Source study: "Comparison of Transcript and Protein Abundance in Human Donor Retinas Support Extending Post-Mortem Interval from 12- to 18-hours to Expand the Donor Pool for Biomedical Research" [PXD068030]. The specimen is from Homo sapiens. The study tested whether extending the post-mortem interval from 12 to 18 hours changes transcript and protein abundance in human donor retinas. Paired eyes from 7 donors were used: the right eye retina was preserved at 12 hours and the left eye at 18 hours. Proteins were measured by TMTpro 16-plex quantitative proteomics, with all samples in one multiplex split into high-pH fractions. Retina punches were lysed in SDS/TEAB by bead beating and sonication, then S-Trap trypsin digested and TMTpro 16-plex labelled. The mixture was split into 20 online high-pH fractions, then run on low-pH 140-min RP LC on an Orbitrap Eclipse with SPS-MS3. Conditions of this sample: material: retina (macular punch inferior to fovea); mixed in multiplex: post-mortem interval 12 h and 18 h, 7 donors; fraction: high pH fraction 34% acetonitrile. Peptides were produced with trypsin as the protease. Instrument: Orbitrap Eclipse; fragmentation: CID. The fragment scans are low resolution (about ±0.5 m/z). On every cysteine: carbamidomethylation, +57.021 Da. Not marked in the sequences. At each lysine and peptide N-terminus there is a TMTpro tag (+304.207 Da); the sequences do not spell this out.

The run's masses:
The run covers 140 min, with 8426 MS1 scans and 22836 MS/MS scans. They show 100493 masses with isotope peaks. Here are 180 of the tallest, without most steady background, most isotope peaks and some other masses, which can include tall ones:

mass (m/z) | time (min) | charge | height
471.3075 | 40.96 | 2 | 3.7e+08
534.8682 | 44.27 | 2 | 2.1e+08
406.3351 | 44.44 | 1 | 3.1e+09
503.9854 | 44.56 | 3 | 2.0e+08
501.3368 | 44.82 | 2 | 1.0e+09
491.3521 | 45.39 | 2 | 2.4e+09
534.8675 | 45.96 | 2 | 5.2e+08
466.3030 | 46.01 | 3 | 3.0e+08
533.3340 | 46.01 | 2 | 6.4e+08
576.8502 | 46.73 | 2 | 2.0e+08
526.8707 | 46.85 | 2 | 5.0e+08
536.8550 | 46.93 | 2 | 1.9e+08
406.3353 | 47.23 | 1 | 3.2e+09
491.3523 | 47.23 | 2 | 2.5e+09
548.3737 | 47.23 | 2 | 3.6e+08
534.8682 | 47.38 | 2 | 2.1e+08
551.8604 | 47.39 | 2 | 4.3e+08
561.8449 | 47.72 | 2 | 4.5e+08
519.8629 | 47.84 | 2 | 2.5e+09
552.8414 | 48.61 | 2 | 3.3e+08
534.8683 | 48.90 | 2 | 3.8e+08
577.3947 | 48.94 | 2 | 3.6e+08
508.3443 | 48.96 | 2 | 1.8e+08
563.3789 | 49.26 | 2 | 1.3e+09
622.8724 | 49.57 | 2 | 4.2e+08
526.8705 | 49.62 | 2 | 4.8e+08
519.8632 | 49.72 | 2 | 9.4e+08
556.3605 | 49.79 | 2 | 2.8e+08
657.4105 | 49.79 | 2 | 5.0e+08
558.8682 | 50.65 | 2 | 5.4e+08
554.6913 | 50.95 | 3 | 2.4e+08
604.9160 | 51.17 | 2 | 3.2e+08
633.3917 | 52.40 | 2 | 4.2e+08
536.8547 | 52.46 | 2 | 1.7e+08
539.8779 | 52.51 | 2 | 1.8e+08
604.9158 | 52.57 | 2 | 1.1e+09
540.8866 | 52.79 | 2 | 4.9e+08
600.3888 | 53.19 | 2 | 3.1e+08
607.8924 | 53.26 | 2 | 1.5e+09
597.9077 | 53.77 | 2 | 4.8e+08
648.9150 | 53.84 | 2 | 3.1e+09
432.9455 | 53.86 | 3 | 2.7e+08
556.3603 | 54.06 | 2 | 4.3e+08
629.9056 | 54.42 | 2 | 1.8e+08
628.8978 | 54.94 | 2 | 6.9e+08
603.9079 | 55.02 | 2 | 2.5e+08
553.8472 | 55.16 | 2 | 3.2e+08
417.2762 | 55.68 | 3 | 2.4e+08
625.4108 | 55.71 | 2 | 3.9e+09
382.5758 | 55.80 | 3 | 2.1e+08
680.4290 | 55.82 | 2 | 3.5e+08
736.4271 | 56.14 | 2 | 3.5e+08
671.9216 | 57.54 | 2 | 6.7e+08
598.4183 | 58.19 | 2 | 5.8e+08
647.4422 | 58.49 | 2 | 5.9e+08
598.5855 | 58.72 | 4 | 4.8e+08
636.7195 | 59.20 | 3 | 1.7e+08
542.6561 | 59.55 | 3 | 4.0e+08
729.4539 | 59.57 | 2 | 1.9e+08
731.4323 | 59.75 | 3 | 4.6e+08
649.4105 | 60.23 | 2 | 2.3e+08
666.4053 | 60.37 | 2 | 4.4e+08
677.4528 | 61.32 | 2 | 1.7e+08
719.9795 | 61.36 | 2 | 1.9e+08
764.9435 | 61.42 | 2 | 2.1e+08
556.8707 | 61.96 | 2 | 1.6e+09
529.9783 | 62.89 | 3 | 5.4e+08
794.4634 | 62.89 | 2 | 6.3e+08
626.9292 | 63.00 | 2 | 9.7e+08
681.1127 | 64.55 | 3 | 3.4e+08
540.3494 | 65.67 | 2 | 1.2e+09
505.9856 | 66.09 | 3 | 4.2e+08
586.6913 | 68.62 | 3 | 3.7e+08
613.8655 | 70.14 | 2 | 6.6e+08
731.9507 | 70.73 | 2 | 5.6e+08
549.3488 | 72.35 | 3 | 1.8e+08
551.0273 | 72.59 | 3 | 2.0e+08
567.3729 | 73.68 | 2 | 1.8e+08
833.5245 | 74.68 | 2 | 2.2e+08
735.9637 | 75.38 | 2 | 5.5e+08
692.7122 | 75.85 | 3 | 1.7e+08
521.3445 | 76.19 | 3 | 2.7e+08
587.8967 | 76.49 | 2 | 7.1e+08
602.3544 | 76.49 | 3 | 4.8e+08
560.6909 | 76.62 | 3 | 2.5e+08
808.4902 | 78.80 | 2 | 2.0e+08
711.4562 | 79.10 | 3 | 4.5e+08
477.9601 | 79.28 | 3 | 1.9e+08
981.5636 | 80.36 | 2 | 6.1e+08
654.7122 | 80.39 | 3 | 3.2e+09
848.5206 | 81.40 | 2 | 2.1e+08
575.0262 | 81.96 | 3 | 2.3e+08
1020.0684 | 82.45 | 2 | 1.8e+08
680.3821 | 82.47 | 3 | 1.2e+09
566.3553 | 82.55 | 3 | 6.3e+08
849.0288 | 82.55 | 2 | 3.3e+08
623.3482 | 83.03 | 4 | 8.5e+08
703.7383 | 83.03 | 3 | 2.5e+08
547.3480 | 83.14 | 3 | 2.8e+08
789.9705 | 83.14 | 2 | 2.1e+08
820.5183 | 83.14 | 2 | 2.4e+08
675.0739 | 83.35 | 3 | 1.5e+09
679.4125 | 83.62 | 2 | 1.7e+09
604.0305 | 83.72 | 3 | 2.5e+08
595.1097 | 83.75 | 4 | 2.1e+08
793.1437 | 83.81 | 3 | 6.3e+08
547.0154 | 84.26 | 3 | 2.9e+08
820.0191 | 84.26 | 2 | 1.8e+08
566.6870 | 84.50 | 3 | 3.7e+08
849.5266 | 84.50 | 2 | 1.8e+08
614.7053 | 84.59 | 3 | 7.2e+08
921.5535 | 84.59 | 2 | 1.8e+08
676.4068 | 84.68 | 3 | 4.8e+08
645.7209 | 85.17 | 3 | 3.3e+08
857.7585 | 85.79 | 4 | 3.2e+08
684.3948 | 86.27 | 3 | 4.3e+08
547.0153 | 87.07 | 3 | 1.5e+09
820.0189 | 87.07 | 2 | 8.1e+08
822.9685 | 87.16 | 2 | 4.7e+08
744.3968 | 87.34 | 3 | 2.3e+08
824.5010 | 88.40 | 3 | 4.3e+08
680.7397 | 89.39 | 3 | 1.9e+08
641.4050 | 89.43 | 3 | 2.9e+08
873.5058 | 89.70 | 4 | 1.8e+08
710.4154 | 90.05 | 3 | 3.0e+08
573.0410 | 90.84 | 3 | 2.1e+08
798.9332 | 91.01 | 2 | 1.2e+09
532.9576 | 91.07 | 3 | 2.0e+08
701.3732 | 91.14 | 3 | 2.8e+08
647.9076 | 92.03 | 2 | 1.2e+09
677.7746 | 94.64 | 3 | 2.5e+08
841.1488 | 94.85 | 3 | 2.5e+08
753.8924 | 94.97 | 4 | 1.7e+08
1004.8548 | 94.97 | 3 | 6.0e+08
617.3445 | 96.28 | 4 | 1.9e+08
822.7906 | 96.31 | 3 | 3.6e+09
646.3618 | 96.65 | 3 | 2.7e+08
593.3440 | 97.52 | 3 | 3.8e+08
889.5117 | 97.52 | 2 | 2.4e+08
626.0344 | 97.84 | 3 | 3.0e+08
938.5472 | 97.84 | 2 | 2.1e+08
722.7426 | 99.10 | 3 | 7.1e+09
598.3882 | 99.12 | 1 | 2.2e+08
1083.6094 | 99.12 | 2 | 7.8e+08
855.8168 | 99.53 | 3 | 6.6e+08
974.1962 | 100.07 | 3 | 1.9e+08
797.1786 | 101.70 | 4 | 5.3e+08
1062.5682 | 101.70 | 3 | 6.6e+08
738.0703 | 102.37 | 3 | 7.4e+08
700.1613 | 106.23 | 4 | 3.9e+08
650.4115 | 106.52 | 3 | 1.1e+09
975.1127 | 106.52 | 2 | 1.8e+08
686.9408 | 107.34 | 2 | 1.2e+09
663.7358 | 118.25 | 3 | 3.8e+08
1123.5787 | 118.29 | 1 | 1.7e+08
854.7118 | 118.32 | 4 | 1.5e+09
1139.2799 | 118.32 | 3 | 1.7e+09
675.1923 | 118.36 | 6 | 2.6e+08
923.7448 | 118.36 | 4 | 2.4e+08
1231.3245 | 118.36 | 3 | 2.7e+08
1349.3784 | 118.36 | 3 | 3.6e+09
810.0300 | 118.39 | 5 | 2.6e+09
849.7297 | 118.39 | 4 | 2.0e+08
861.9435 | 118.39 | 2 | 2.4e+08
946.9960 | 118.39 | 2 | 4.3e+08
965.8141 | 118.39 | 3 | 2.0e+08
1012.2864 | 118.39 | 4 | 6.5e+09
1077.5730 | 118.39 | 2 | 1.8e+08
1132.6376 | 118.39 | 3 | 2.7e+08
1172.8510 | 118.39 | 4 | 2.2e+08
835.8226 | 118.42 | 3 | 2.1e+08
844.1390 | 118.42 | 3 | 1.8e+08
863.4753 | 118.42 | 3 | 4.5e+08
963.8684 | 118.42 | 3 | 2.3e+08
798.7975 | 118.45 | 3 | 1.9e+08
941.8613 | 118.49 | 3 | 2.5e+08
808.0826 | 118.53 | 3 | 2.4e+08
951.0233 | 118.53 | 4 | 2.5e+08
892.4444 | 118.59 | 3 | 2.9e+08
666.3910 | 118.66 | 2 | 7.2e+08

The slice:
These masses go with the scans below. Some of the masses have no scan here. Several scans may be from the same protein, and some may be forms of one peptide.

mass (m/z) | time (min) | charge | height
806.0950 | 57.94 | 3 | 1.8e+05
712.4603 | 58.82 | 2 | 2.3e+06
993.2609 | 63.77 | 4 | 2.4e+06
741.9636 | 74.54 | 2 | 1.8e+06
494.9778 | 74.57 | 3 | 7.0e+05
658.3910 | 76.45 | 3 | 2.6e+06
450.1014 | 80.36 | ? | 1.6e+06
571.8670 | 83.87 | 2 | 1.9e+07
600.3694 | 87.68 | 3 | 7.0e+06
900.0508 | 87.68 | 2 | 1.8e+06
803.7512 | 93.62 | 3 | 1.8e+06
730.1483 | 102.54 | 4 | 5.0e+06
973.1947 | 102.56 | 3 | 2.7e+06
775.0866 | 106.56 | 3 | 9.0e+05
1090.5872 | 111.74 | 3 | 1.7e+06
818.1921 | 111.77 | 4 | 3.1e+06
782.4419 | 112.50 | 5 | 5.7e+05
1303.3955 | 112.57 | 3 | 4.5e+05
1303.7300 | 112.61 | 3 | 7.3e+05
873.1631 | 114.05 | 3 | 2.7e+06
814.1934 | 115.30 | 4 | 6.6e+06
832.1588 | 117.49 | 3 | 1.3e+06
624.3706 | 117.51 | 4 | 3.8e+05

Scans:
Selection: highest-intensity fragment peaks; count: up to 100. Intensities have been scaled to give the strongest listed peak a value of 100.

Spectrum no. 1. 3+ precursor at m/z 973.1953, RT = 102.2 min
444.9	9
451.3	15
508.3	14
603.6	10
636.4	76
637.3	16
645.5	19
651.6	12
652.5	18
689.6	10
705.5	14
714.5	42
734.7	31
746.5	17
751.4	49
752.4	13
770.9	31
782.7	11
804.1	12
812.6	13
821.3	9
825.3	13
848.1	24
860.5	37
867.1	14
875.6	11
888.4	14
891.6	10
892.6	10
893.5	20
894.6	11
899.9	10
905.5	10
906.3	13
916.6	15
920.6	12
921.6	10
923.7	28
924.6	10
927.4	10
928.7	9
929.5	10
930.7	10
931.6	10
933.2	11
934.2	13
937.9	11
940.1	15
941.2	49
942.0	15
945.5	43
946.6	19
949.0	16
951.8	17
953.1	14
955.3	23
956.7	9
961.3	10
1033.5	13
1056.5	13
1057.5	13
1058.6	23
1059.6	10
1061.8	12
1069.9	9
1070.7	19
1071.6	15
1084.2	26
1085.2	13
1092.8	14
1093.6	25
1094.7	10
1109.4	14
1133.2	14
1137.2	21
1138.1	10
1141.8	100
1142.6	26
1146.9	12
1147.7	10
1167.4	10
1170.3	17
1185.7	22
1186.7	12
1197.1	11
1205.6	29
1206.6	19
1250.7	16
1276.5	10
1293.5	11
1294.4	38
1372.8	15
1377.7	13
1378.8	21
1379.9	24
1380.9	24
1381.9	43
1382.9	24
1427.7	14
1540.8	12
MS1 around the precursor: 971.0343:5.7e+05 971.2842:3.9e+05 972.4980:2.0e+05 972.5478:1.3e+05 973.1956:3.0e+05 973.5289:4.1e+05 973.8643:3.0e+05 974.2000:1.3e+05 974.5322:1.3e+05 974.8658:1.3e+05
Peptide call: LNITFYENQITAFLGHN[Deamidated]GAGK
Assignment confidence: secure
Alternative assignments: none
Protein: Retinal-specific phospholipid-transporting ATPase ABCA4 (ABCA4, P78363)
Ion assignments:
y1 451.3
y2 508.3
y4 636.4
y5 751.4
y6 888.4
y6++ 444.9
y7 945.5
y8 1058.6
y9 1205.6
y11 1377.7
y11++ 689.6
y14++ 867.1
y18++ 1137.2
y20++ 1250.7
b3 645.5
b4 746.5
b5 893.5
b6 1056.5
b7 1185.7
b9 1427.7
b9++ 714.5
b10 1540.8
b10++ 770.9
b13++ 930.7
b16++ 1084.2
b17++ 1141.8
b18++ 1170.3
y4 isotope 637.3
y5 isotope 752.4
b5 isotope 894.6
y7 isotope 946.6
y8 isotope 1059.6
b7 isotope 1186.7
y9 isotope 1206.6

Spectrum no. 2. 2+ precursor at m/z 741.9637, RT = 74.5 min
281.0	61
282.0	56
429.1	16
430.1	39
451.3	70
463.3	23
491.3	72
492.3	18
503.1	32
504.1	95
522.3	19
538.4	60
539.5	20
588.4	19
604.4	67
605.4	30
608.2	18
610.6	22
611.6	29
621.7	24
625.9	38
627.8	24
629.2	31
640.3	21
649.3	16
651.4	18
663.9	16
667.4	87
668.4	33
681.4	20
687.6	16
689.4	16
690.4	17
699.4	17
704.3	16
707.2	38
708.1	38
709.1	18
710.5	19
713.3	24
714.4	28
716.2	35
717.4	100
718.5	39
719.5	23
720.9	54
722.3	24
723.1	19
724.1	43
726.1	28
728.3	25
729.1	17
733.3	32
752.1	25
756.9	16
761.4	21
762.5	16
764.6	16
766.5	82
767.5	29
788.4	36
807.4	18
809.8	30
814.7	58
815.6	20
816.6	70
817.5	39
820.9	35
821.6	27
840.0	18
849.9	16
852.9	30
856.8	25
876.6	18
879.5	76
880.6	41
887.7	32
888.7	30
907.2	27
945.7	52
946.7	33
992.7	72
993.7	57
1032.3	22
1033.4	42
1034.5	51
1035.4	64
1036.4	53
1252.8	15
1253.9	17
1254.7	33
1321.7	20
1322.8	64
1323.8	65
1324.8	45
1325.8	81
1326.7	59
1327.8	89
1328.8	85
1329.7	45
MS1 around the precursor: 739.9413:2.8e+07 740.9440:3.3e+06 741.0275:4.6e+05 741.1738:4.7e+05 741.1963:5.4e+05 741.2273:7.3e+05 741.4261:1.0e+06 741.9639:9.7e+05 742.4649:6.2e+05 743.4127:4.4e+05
Peptide call: WLLVESK
Assignment confidence: secure
Alternative assignments: none
Protein: von Willebrand factor A domain-containing protein 8 (VWA8, A3KMH1)
Ion assignments:
y1 451.3
y2 538.4
y3 667.4
y4 766.5
y5 879.5
y6 992.7
b1 491.3
b2 604.4
b3 717.4
b4 816.6
b5 945.7
b3-H2O 699.4
a1 463.3
parent-H2O++ 733.3
b1 isotope 492.3
y2 isotope 539.5
b2 isotope 605.4
y3 isotope 668.4
b3 isotope 718.5
y4 isotope 767.5
b4 isotope 817.5
y5 isotope 880.6
b5 isotope 946.7
y6 isotope 993.7

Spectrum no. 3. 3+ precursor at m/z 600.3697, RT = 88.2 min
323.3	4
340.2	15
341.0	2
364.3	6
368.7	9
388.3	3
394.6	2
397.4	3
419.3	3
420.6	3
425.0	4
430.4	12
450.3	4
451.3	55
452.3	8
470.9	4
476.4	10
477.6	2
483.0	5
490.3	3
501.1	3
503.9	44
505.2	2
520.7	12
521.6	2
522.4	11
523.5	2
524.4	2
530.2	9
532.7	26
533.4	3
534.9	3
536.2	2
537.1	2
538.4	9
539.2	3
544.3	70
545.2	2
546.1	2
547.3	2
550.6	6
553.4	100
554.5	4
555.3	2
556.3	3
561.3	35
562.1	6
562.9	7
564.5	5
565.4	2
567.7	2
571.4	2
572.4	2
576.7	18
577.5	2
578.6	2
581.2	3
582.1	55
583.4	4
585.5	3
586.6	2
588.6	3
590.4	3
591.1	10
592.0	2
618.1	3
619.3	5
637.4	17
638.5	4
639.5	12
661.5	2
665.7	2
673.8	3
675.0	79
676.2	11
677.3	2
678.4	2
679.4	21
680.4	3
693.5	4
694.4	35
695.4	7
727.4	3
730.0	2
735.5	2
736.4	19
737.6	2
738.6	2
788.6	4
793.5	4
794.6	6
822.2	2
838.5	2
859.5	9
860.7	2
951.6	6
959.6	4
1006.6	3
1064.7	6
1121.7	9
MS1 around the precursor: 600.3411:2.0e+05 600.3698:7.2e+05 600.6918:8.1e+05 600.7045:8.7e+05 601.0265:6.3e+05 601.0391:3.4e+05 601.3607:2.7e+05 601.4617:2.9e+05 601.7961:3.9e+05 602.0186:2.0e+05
Peptide call: LSVAIAFVGDAK
Assignment confidence: secure
Alternative assignments: none
Protein: Retinal-specific phospholipid-transporting ATPase ABCA4 (ABCA4, P78363)
Ion assignments:
y1 451.3
y2 522.4
y3 637.4
y4 694.4
y5 793.5
y6++ 470.9
y8++ 562.9
b5 788.6
b6 859.5
b6++ 430.4
b7 1006.6
b7++ 503.9
b8++ 553.4
b9++ 582.1
b11++ 675.0
b8-H2O++ 544.3
y1 isotope 452.3
y2 isotope 523.5
y3 isotope 638.5
y4 isotope 695.4
b6 isotope 860.7

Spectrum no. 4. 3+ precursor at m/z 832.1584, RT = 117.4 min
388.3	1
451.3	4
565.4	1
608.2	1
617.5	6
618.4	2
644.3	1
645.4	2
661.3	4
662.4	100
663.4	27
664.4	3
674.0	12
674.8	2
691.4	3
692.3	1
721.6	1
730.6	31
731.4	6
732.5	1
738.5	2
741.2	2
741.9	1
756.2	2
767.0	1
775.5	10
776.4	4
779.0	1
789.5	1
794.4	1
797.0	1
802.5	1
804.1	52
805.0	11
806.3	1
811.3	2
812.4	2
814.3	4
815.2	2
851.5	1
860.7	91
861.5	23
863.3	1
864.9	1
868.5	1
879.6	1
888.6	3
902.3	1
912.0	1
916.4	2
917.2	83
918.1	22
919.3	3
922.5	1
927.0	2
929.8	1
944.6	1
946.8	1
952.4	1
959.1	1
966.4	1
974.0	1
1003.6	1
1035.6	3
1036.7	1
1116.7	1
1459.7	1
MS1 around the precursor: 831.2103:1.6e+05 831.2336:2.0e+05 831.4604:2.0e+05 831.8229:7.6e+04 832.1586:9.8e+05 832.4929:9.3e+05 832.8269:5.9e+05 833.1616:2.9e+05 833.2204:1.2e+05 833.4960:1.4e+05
Peptide call: LVECIGQELIFLLPNK
Assignment confidence: secure
Alternative assignments: none
Protein: Retinal-specific phospholipid-transporting ATPase ABCA4 (ABCA4, P78363)
Ion assignments:
y1 451.3
y3 662.4
y4 775.5
y5 888.6
y6 1035.6
b8++ 617.5
b9++ 674.0
b10++ 730.6
b11++ 804.1
b12++ 860.7
b13++ 917.2
y3 isotope 663.4
y4 isotope 776.4
y6 isotope 1036.7

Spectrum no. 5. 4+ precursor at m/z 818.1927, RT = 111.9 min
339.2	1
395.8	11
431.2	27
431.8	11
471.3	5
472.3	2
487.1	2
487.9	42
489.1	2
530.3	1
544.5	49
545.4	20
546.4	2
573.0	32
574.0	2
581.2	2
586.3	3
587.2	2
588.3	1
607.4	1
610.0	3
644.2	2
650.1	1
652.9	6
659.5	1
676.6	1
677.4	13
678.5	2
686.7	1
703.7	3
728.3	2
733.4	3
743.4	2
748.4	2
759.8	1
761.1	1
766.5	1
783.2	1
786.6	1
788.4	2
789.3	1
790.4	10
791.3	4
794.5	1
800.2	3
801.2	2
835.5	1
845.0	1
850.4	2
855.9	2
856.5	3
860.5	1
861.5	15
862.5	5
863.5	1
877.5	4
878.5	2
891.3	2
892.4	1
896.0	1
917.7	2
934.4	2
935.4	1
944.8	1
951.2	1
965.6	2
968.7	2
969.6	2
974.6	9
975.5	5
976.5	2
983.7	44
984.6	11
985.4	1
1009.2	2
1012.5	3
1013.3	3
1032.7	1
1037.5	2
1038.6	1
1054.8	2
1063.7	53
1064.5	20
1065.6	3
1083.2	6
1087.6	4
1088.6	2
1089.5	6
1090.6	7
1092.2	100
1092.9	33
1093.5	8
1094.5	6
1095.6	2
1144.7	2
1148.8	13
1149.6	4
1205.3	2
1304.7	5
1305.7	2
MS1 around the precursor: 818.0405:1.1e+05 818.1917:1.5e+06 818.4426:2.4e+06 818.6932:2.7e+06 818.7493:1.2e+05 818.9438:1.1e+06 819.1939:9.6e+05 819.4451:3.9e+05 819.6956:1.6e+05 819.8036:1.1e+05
Peptide call: LSTAIALIGCPPLVLLDEPTTGM[Oxidation]DPQAR
Assignment confidence: secure
Alternative assignments: none
Protein: Retinal-specific phospholipid-transporting ATPase ABCA4 (ABCA4, P78363)
Ion assignments:
y4 471.3
y5 586.3
y6 733.4
y8 891.3
y10 1089.5
y18++ 983.7
y19++ 1063.7
y20++ 1092.2
y21++ 1148.8
y22++ 1205.3
b4 677.4
b6 861.5
b6++ 431.2
b7 974.6
b7++ 487.9
b8 1087.6
b8++ 544.5
b9++ 573.0
b10 1304.7
y7++ or b5++ 395.8
y7 or b5 790.4
y4 isotope 472.3
y5 isotope 587.2
b4 isotope 678.5
b6 isotope 862.5
y8 isotope 892.4
b7 isotope 975.5
b8 isotope 1088.6
b10 isotope 1305.7

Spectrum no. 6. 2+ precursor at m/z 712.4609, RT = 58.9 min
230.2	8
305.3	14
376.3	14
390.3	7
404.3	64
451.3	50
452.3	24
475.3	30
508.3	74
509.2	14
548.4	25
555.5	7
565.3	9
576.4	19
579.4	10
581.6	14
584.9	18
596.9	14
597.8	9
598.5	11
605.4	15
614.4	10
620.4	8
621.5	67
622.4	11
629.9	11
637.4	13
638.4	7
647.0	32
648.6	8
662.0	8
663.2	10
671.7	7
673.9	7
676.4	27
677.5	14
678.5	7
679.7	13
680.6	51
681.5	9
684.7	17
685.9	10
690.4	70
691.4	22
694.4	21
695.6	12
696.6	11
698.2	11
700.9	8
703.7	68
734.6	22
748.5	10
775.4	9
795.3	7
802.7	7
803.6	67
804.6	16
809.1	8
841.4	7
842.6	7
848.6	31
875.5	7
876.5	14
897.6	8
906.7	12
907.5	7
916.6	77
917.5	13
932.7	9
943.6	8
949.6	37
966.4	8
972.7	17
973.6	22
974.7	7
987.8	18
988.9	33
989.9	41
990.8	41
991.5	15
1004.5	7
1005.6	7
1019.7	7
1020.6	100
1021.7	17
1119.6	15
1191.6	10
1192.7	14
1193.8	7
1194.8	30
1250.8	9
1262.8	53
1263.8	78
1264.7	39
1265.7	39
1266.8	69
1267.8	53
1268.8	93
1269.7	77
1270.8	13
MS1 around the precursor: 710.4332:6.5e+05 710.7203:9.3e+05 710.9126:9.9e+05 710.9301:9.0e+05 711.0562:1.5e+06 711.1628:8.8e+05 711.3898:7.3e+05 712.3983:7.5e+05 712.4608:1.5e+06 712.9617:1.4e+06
Peptide call: VATNILGK
Assignment confidence: secure
Alternative assignments: none
Protein: Neurofascin (NFASC, O94856)
Ion assignments:
y1 451.3
y2 508.3
y3 621.5
y4 734.6
y5 848.6
y6 949.6
y7 1020.6
b1 404.3
b2 475.3
b3 576.4
b4 690.4
b5 803.6
b6 916.6
b7 973.6
a1 376.3
a3 548.4
parent-H2O++ 703.7
y2 isotope 509.2
y3 isotope 622.4
b4 isotope 691.4
b5 isotope 804.6
b6 isotope 917.5
b7 isotope 974.7
y7 isotope 1021.7

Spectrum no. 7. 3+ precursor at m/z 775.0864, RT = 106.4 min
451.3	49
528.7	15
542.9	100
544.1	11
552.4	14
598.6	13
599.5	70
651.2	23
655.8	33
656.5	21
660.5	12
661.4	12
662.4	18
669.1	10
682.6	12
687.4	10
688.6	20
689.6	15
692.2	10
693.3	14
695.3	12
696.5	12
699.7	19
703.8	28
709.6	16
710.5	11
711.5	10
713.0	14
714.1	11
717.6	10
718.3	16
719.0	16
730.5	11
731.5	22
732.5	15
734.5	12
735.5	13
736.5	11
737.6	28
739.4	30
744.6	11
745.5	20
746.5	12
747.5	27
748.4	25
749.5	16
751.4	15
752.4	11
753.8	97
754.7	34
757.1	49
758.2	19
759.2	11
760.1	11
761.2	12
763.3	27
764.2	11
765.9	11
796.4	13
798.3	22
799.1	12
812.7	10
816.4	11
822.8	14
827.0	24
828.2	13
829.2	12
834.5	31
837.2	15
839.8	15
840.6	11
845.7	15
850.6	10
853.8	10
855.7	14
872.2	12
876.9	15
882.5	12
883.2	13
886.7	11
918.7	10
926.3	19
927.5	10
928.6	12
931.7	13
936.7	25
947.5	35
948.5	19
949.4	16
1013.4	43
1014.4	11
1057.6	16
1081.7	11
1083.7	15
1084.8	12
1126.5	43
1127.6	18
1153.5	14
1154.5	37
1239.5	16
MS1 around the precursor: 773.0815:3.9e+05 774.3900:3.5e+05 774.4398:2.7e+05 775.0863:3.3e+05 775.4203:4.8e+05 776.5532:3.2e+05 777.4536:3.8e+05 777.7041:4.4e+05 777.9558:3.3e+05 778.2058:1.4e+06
Peptide call: IWTELHILSQFM[Oxidation]DTLR
Assignment confidence: secure
Alternative assignments: none
Protein: Retinal-specific phospholipid-transporting ATPase ABCA4 (ABCA4, P78363)
Ion assignments:
y6 798.3
y7 926.3
y8 1013.4
y9 1126.5
y10 1239.5
y12++ 745.5
b4 834.5
b5 947.5
b6++ 542.9
b7++ 599.5
b8++ 655.8
b3-H2O 687.4
b4-H2O 816.4
y7 isotope 927.5
b5 isotope 948.5
y8 isotope 1014.4
y9 isotope 1127.6

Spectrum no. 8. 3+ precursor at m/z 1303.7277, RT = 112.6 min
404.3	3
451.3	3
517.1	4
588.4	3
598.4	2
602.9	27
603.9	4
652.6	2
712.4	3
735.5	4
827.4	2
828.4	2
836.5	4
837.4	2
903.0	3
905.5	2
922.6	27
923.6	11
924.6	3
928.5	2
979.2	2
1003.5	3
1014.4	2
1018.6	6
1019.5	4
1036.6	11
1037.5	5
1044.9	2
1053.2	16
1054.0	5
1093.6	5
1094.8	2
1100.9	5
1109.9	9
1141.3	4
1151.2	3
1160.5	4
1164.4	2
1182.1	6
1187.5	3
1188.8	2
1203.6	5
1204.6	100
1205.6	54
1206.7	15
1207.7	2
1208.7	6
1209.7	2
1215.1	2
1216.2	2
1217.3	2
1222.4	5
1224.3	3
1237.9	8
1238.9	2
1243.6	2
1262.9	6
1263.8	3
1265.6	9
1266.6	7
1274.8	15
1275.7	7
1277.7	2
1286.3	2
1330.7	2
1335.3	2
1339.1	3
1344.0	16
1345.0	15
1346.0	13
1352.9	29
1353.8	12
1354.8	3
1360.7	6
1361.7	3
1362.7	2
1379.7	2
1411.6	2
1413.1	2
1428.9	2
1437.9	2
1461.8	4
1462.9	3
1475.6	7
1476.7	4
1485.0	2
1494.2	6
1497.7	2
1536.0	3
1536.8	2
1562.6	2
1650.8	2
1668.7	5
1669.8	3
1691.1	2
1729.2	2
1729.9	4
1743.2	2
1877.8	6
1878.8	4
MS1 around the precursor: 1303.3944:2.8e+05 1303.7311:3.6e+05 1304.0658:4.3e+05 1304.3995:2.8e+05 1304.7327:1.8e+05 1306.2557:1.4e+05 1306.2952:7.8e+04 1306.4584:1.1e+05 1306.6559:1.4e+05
Peptide call: VLAFTSIGDGPLSSDIQVITQTGVPGQPLNFK isolated at M+1
Assignment confidence: secure
Alternative assignments: none
Protein: Receptor-type tyrosine-protein phosphatase delta (PTPRD, P23468)
Ion assignments:
y1 451.3
y2 598.4
y3 712.4
y5 922.6
y8 1204.6
y8++ 602.9
y10 1360.7
y11 1461.8
b1 404.3
b3 588.4
b4 735.5
b5 836.5
b7 1036.6
b8 1093.6
b9 1208.7
b10 1265.6
b12 1475.6
b16 1877.8
b17++ 1003.5
b18++ 1053.2
b19++ 1109.9
b21++ 1224.3
b22++ 1274.8
b24++ 1352.9
b7-H2O 1018.6
b24-H2O++ 1344.0
b5 isotope 837.4
b7-H2O isotope 1019.5
b7 isotope 1037.5
y8 isotope 1205.6
b9 isotope 1209.7
b10 isotope 1266.6
y10 isotope 1361.7
y11 isotope 1462.9
b12 isotope 1476.7
b16 isotope 1878.8

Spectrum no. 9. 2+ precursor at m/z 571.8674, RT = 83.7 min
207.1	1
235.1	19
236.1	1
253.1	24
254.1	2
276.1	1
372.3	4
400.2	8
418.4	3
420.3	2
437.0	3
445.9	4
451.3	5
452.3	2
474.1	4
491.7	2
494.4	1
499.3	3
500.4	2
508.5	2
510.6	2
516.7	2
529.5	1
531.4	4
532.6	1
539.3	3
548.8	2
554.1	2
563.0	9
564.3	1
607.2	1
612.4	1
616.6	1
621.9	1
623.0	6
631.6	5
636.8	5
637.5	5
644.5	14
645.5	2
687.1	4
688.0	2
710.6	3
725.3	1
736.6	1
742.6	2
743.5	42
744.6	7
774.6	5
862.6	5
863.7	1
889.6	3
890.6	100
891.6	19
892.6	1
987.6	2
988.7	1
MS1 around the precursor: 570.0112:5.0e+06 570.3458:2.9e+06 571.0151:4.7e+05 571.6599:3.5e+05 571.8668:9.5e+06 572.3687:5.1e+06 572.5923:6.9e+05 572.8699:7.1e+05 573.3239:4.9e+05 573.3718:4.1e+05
Peptide call: LLIVFPH
Assignment confidence: secure
Alternative assignments: none
Protein: Retinal-specific phospholipid-transporting ATPase ABCA4 (ABCA4, P78363) (or a close relative)
Ion assignments:
y2 253.1
y3 400.2
y4 499.3
b1 418.4
b2 531.4
b3 644.5
b4 743.5
b5 890.6
b6 987.6
y2-H2O 235.1
a5 862.6
parent-H2O++ 563.0
b2 isotope 532.6
b3 isotope 645.5
b4 isotope 744.6
b5 isotope 891.6
b6 isotope 988.7

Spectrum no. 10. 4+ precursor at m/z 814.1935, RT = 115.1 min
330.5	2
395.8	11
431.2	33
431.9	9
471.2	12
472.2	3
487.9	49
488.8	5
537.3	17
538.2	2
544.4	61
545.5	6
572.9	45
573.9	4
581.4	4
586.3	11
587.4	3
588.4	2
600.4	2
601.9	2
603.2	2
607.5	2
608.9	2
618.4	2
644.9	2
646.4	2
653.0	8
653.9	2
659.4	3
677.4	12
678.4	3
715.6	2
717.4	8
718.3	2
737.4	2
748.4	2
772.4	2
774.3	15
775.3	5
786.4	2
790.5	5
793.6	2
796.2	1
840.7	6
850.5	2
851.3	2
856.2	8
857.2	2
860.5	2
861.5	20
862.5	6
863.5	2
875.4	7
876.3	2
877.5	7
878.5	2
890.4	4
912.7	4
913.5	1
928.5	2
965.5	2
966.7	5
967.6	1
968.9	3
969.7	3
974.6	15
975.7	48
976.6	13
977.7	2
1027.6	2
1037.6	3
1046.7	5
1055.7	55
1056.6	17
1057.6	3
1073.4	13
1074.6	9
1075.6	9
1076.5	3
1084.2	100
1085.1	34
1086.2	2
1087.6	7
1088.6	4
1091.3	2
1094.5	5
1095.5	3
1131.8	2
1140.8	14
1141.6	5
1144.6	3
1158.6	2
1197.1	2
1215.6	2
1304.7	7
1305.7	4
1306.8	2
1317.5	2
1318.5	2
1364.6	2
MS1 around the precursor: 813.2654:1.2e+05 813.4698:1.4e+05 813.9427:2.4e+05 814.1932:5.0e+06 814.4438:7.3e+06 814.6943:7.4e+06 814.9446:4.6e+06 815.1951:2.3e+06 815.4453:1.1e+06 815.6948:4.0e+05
Against scan 5, the neutral mass is about 16.00 Da lighter. The peaks in common include that scan's b7, b7++, b8, b8++, b9++, b10, y4 and y5. Shifted by that mass, divided by the ion's charge: scan 5's y6 to 717.4, y8 to 875.4, y10 to 1073.4, y18++ to 975.7, y19++ to 1055.7.
Peptide call: LSTAIALIGCPPLVLLDEPTTGMDPQAR
Assignment confidence: secure
Alternative assignments: none
Protein: Retinal-specific phospholipid-transporting ATPase ABCA4 (ABCA4, P78363)
Ion assignments:
y4 471.2
y5 586.3
y6 717.4
y7 774.3
y8 875.4
y10 1073.4
y10++ 537.3
y11++ 601.9
y18++ 975.7
y19++ 1055.7
y20++ 1084.2
y21++ 1140.8
y22++ 1197.1
b4 677.4
b5 790.5
b5++ 395.8
b6 861.5
b6++ 431.2
b7 974.6
b7++ 487.9
b8 1087.6
b8++ 544.4
b9 1144.6
b9++ 572.9
b10 1304.7
b10++ 653.0
b15++ 912.7
y4 isotope 472.2
y5 isotope 587.4
b4 isotope 678.4
y6 isotope 718.3
y7 isotope 775.3
b6 isotope 862.5
y8 isotope 876.3
y10 isotope 1074.6
b8 isotope 1088.6
b10 isotope 1305.7

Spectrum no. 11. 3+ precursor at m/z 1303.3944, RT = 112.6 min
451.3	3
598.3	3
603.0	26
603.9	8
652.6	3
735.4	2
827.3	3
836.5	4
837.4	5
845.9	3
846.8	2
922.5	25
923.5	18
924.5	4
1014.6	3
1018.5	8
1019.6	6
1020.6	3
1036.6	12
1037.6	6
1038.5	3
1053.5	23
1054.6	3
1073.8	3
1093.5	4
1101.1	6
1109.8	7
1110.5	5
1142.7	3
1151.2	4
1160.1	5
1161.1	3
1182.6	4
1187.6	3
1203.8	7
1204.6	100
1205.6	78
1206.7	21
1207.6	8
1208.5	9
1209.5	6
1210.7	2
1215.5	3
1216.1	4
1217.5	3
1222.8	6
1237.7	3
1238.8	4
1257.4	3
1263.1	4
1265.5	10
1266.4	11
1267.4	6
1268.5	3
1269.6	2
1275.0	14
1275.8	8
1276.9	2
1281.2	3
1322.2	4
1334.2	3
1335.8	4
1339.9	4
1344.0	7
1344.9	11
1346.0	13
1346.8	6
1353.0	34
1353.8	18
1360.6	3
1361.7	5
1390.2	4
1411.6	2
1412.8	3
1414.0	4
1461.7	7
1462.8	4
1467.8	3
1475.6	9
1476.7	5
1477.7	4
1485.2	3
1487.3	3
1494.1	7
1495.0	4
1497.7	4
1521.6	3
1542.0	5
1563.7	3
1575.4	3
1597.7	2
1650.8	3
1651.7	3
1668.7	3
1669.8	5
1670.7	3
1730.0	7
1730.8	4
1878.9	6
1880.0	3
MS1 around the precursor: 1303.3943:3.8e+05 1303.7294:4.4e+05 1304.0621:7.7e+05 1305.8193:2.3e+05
Peptide call: VLAFTSIGDGPLSSDIQVITQTGVPGQPLNFK
Assignment confidence: secure
Alternative assignments: none
Protein: Receptor-type tyrosine-protein phosphatase delta (PTPRD, P23468)
Ion assignments:
y1 451.3
y2 598.3
y5 922.5
y8 1204.6
y8++ 603.0
y10 1360.6
y11 1461.7
y13++ 845.9
y22++ 1322.2
b4 735.4
b5 836.5
b7 1036.6
b8 1093.5
b9 1208.5
b12 1475.6
b18++ 1053.5
b20++ 1160.1
b22++ 1275.0
b24++ 1353.0
y8-NH3 1187.6
b7-H2O 1018.5
b10 or b22-H2O++ 1265.5
b7-H2O isotope 1019.6
b7 isotope 1037.6
y8 isotope 1205.6
b9 isotope 1209.5
y11 isotope 1462.8
b12 isotope 1476.7

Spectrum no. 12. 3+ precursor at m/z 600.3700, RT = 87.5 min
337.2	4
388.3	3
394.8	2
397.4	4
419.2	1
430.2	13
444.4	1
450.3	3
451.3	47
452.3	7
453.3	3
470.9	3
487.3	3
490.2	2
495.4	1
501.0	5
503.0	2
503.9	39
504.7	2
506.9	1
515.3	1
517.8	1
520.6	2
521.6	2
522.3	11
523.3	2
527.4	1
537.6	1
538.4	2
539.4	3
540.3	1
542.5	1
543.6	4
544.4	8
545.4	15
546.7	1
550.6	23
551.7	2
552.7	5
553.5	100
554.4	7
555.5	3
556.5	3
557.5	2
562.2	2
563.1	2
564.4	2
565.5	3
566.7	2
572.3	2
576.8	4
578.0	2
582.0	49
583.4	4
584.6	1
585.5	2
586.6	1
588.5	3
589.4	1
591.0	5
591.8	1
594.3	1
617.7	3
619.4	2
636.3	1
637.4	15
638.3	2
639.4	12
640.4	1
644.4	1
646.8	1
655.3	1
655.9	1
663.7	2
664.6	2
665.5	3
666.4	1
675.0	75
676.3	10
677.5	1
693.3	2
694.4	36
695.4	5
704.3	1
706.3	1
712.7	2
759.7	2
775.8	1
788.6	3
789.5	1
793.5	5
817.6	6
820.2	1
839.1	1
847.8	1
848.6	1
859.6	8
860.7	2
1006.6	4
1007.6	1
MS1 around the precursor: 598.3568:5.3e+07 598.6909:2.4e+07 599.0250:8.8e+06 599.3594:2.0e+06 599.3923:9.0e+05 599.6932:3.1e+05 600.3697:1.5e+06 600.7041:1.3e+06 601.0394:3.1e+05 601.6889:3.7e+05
The same precursor as scan 3. Recurring here: that scan's b9++, b11++, y1, y2, y3, y4, y5 and y6++.
Peptide call: LSVAIAFVGDAK
Assignment confidence: secure
Alternative assignments: none
Protein: Retinal-specific phospholipid-transporting ATPase ABCA4 (ABCA4, P78363)
Ion assignments:
y1 451.3
y2 522.3
y3 637.4
y4 694.4
y5 793.5
y6++ 470.9
b5 788.6
b6 859.6
b6++ 430.2
b7 1006.6
b7++ 503.9
b8++ 553.5
b9++ 582.0
b11++ 675.0
y4-H2O 676.3
b2-H2O 487.3
y1 isotope 452.3
y2 isotope 523.3
y3 isotope 638.3
y4-H2O isotope 677.5
y4 isotope 695.4
b5 isotope 789.5
b6 isotope 860.7
b7 isotope 1007.6

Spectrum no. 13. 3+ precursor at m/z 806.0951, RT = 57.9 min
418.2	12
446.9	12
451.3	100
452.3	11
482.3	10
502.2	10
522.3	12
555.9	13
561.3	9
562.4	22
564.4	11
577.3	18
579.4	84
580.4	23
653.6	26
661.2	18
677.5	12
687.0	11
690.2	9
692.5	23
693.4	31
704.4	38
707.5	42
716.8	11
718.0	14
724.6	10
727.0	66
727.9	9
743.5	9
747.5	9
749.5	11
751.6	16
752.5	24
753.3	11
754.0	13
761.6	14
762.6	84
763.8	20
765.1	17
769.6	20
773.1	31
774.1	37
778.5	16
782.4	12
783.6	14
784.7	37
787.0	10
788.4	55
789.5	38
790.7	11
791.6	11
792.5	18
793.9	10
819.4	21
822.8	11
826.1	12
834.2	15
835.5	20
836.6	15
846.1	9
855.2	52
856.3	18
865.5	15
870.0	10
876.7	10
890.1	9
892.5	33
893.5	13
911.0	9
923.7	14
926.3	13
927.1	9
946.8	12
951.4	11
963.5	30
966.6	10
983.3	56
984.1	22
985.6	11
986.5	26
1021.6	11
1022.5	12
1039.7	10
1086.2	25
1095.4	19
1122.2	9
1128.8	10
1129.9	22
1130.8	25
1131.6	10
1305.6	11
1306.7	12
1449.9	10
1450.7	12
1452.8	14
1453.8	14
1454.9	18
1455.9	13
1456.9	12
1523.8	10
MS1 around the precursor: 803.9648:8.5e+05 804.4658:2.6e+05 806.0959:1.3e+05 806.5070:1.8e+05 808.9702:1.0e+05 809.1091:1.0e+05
Peptide call: VTEDSDSGPLFAGGAQQK isolated at M+1
Assignment confidence: secure
Alternative assignments: none
Protein: Retinal-specific phospholipid-transporting ATPase ABCA4 (ABCA4, P78363)
Ion assignments:
y1 451.3
y2 579.4
y3 707.5
y4 778.5
y5 835.5
y6 892.5
y7 963.5
y10++ 661.2
y14++ 834.2
b4 749.5
b6 951.4
b10 1305.6
b10++ 653.6
b11 1452.8
b11++ 727.0
b12 1523.8
b12++ 762.6
b15++ 855.2
b17++ 983.3
y1 isotope 452.3
y2 isotope 580.4
y6 isotope 893.5
b10 isotope 1306.7
b11 isotope 1453.8

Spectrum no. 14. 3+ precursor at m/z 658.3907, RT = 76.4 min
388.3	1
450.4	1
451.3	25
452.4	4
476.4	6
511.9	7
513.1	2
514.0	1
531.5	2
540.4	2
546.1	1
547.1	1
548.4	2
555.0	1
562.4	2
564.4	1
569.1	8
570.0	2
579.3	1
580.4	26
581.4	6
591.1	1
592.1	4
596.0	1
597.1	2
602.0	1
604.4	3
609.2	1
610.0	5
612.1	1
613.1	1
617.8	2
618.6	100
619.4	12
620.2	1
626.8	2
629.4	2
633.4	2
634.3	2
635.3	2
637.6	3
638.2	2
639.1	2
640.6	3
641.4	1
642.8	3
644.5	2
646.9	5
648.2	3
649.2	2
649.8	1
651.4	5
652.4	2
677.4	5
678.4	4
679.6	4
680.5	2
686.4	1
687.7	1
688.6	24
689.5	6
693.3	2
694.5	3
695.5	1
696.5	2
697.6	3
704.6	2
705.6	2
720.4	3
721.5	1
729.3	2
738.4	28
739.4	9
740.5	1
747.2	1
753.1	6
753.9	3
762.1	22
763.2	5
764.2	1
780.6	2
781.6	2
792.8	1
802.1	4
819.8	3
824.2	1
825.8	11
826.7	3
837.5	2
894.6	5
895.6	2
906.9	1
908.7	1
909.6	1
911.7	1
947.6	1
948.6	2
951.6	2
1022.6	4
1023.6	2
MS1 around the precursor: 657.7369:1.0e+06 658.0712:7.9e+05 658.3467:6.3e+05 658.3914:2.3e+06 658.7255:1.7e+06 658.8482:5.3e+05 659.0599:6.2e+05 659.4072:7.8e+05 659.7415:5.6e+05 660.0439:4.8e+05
Peptide call: LLYSIGANVSAEK
Assignment confidence: secure
Alternative assignments: none
Protein: von Willebrand factor A domain-containing protein 8 (VWA8, A3KMH1)
Ion assignments:
y1 451.3
y2 580.4
y3 651.4
y4 738.4
y8++ 540.4
b3 694.5
b4 781.6
b5 894.6
b8++ 569.1
b9++ 618.6
b12++ 762.1
y2-H2O 562.4
y3-H2O 633.4
b11-H2O++ 688.6
y1 isotope 452.4
y2 isotope 581.4
y3 isotope 652.4
b3 isotope 695.5
y4 isotope 739.4
b5 isotope 895.6

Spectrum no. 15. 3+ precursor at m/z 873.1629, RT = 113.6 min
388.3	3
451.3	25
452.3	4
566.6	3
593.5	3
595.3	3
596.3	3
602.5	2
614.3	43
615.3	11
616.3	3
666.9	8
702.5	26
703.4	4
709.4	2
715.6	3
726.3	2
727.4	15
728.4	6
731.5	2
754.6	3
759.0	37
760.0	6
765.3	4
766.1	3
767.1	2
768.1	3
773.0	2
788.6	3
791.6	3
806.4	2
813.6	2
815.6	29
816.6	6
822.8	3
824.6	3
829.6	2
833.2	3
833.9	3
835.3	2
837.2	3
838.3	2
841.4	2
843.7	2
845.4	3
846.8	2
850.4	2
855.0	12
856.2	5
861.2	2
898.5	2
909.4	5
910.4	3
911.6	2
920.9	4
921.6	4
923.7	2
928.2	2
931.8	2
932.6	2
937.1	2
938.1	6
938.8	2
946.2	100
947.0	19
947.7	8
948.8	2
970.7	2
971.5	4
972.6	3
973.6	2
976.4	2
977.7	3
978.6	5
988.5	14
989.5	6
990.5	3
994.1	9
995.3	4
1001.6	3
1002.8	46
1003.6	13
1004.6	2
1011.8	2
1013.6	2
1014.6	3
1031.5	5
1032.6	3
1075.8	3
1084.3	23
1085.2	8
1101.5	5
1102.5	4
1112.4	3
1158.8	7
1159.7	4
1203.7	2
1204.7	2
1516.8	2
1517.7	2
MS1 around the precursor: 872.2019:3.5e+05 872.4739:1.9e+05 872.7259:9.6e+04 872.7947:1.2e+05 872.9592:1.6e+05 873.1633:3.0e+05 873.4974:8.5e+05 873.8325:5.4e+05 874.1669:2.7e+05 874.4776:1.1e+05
Peptide call: QLGEEGITAEAILNFLYK
Assignment confidence: secure
Alternative assignments: none
Protein: Retinal-specific phospholipid-transporting ATPase ABCA4 (ABCA4, P78363)
Ion assignments:
y1 451.3
y2 614.3
y3 727.4
y5 988.5
y6 1101.5
b7 1031.5
b9 1203.7
b10++ 666.9
b11++ 702.5
b12 1516.8
b12++ 759.0
b13++ 815.6
b15++ 946.2
b16++ 1002.8
b17++ or y17-H2O++ 1084.3
y1 isotope 452.3
y2 isotope 615.3
y3 isotope 728.4
y5 isotope 989.5
b7 isotope 1032.6
y6 isotope 1102.5
b9 isotope 1204.7
b12 isotope 1517.7

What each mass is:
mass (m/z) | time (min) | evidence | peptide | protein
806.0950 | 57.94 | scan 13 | VTEDSDSGPLFAGGAQQK isolated at M+1 | ABCA4
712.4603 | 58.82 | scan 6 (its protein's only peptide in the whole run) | VATNILGK | NFASC (rests on one peptide)
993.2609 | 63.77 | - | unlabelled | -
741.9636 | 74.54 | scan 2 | WLLVESK | VWA8
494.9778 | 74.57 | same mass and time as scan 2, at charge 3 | WLLVESK | VWA8
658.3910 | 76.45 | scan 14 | LLYSIGANVSAEK | VWA8
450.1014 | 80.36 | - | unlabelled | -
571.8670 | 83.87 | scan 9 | LLIVFPH | ABCA4 (or a close relative)
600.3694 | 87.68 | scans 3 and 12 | LSVAIAFVGDAK | ABCA4
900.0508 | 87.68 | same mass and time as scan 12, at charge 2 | LSVAIAFVGDAK | ABCA4
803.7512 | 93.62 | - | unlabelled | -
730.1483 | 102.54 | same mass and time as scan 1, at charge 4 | LNITFYENQITAFLGHN[Deamidated]GAGK | ABCA4
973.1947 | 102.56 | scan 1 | LNITFYENQITAFLGHN[Deamidated]GAGK | ABCA4
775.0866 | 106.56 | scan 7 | IWTELHILSQFM[Oxidation]DTLR | ABCA4
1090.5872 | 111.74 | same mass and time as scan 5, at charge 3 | LSTAIALIGCPPLVLLDEPTTGM[Oxidation]DPQAR | ABCA4
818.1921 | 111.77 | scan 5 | LSTAIALIGCPPLVLLDEPTTGM[Oxidation]DPQAR | ABCA4
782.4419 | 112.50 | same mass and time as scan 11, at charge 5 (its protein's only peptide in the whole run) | VLAFTSIGDGPLSSDIQVITQTGVPGQPLNFK | PTPRD (rests on one peptide)
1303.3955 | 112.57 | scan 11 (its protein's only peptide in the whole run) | VLAFTSIGDGPLSSDIQVITQTGVPGQPLNFK | PTPRD (rests on one peptide)
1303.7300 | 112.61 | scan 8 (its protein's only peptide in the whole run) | VLAFTSIGDGPLSSDIQVITQTGVPGQPLNFK isolated at M+1 | PTPRD (rests on one peptide)
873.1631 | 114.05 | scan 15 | QLGEEGITAEAILNFLYK | ABCA4
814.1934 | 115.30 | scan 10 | LSTAIALIGCPPLVLLDEPTTGMDPQAR | ABCA4
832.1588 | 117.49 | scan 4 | LVECIGQELIFLLPNK | ABCA4
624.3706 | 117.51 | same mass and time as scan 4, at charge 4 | LVECIGQELIFLLPNK | ABCA4

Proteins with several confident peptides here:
- Scans 1, 3, 4, 5, 7, 9, 10, 12, 13 and 15: 8 peptides of Retinal-specific phospholipid-transporting ATPase ABCA4 (ABCA4, P78363). These scans cover residues 125-140, 467-484, 949-969, 1070-1081, 1221-1236, 1276-1293, 1832-1838 and 2079-2106 of its 2273 residues. 1 of the peptides could also come from a close relative.
- Scans 2 and 14: 2 peptides of von Willebrand factor A domain-containing protein 8 (VWA8, A3KMH1). These scans cover residues 277-289 and 1280-1286 of its 1905 residues.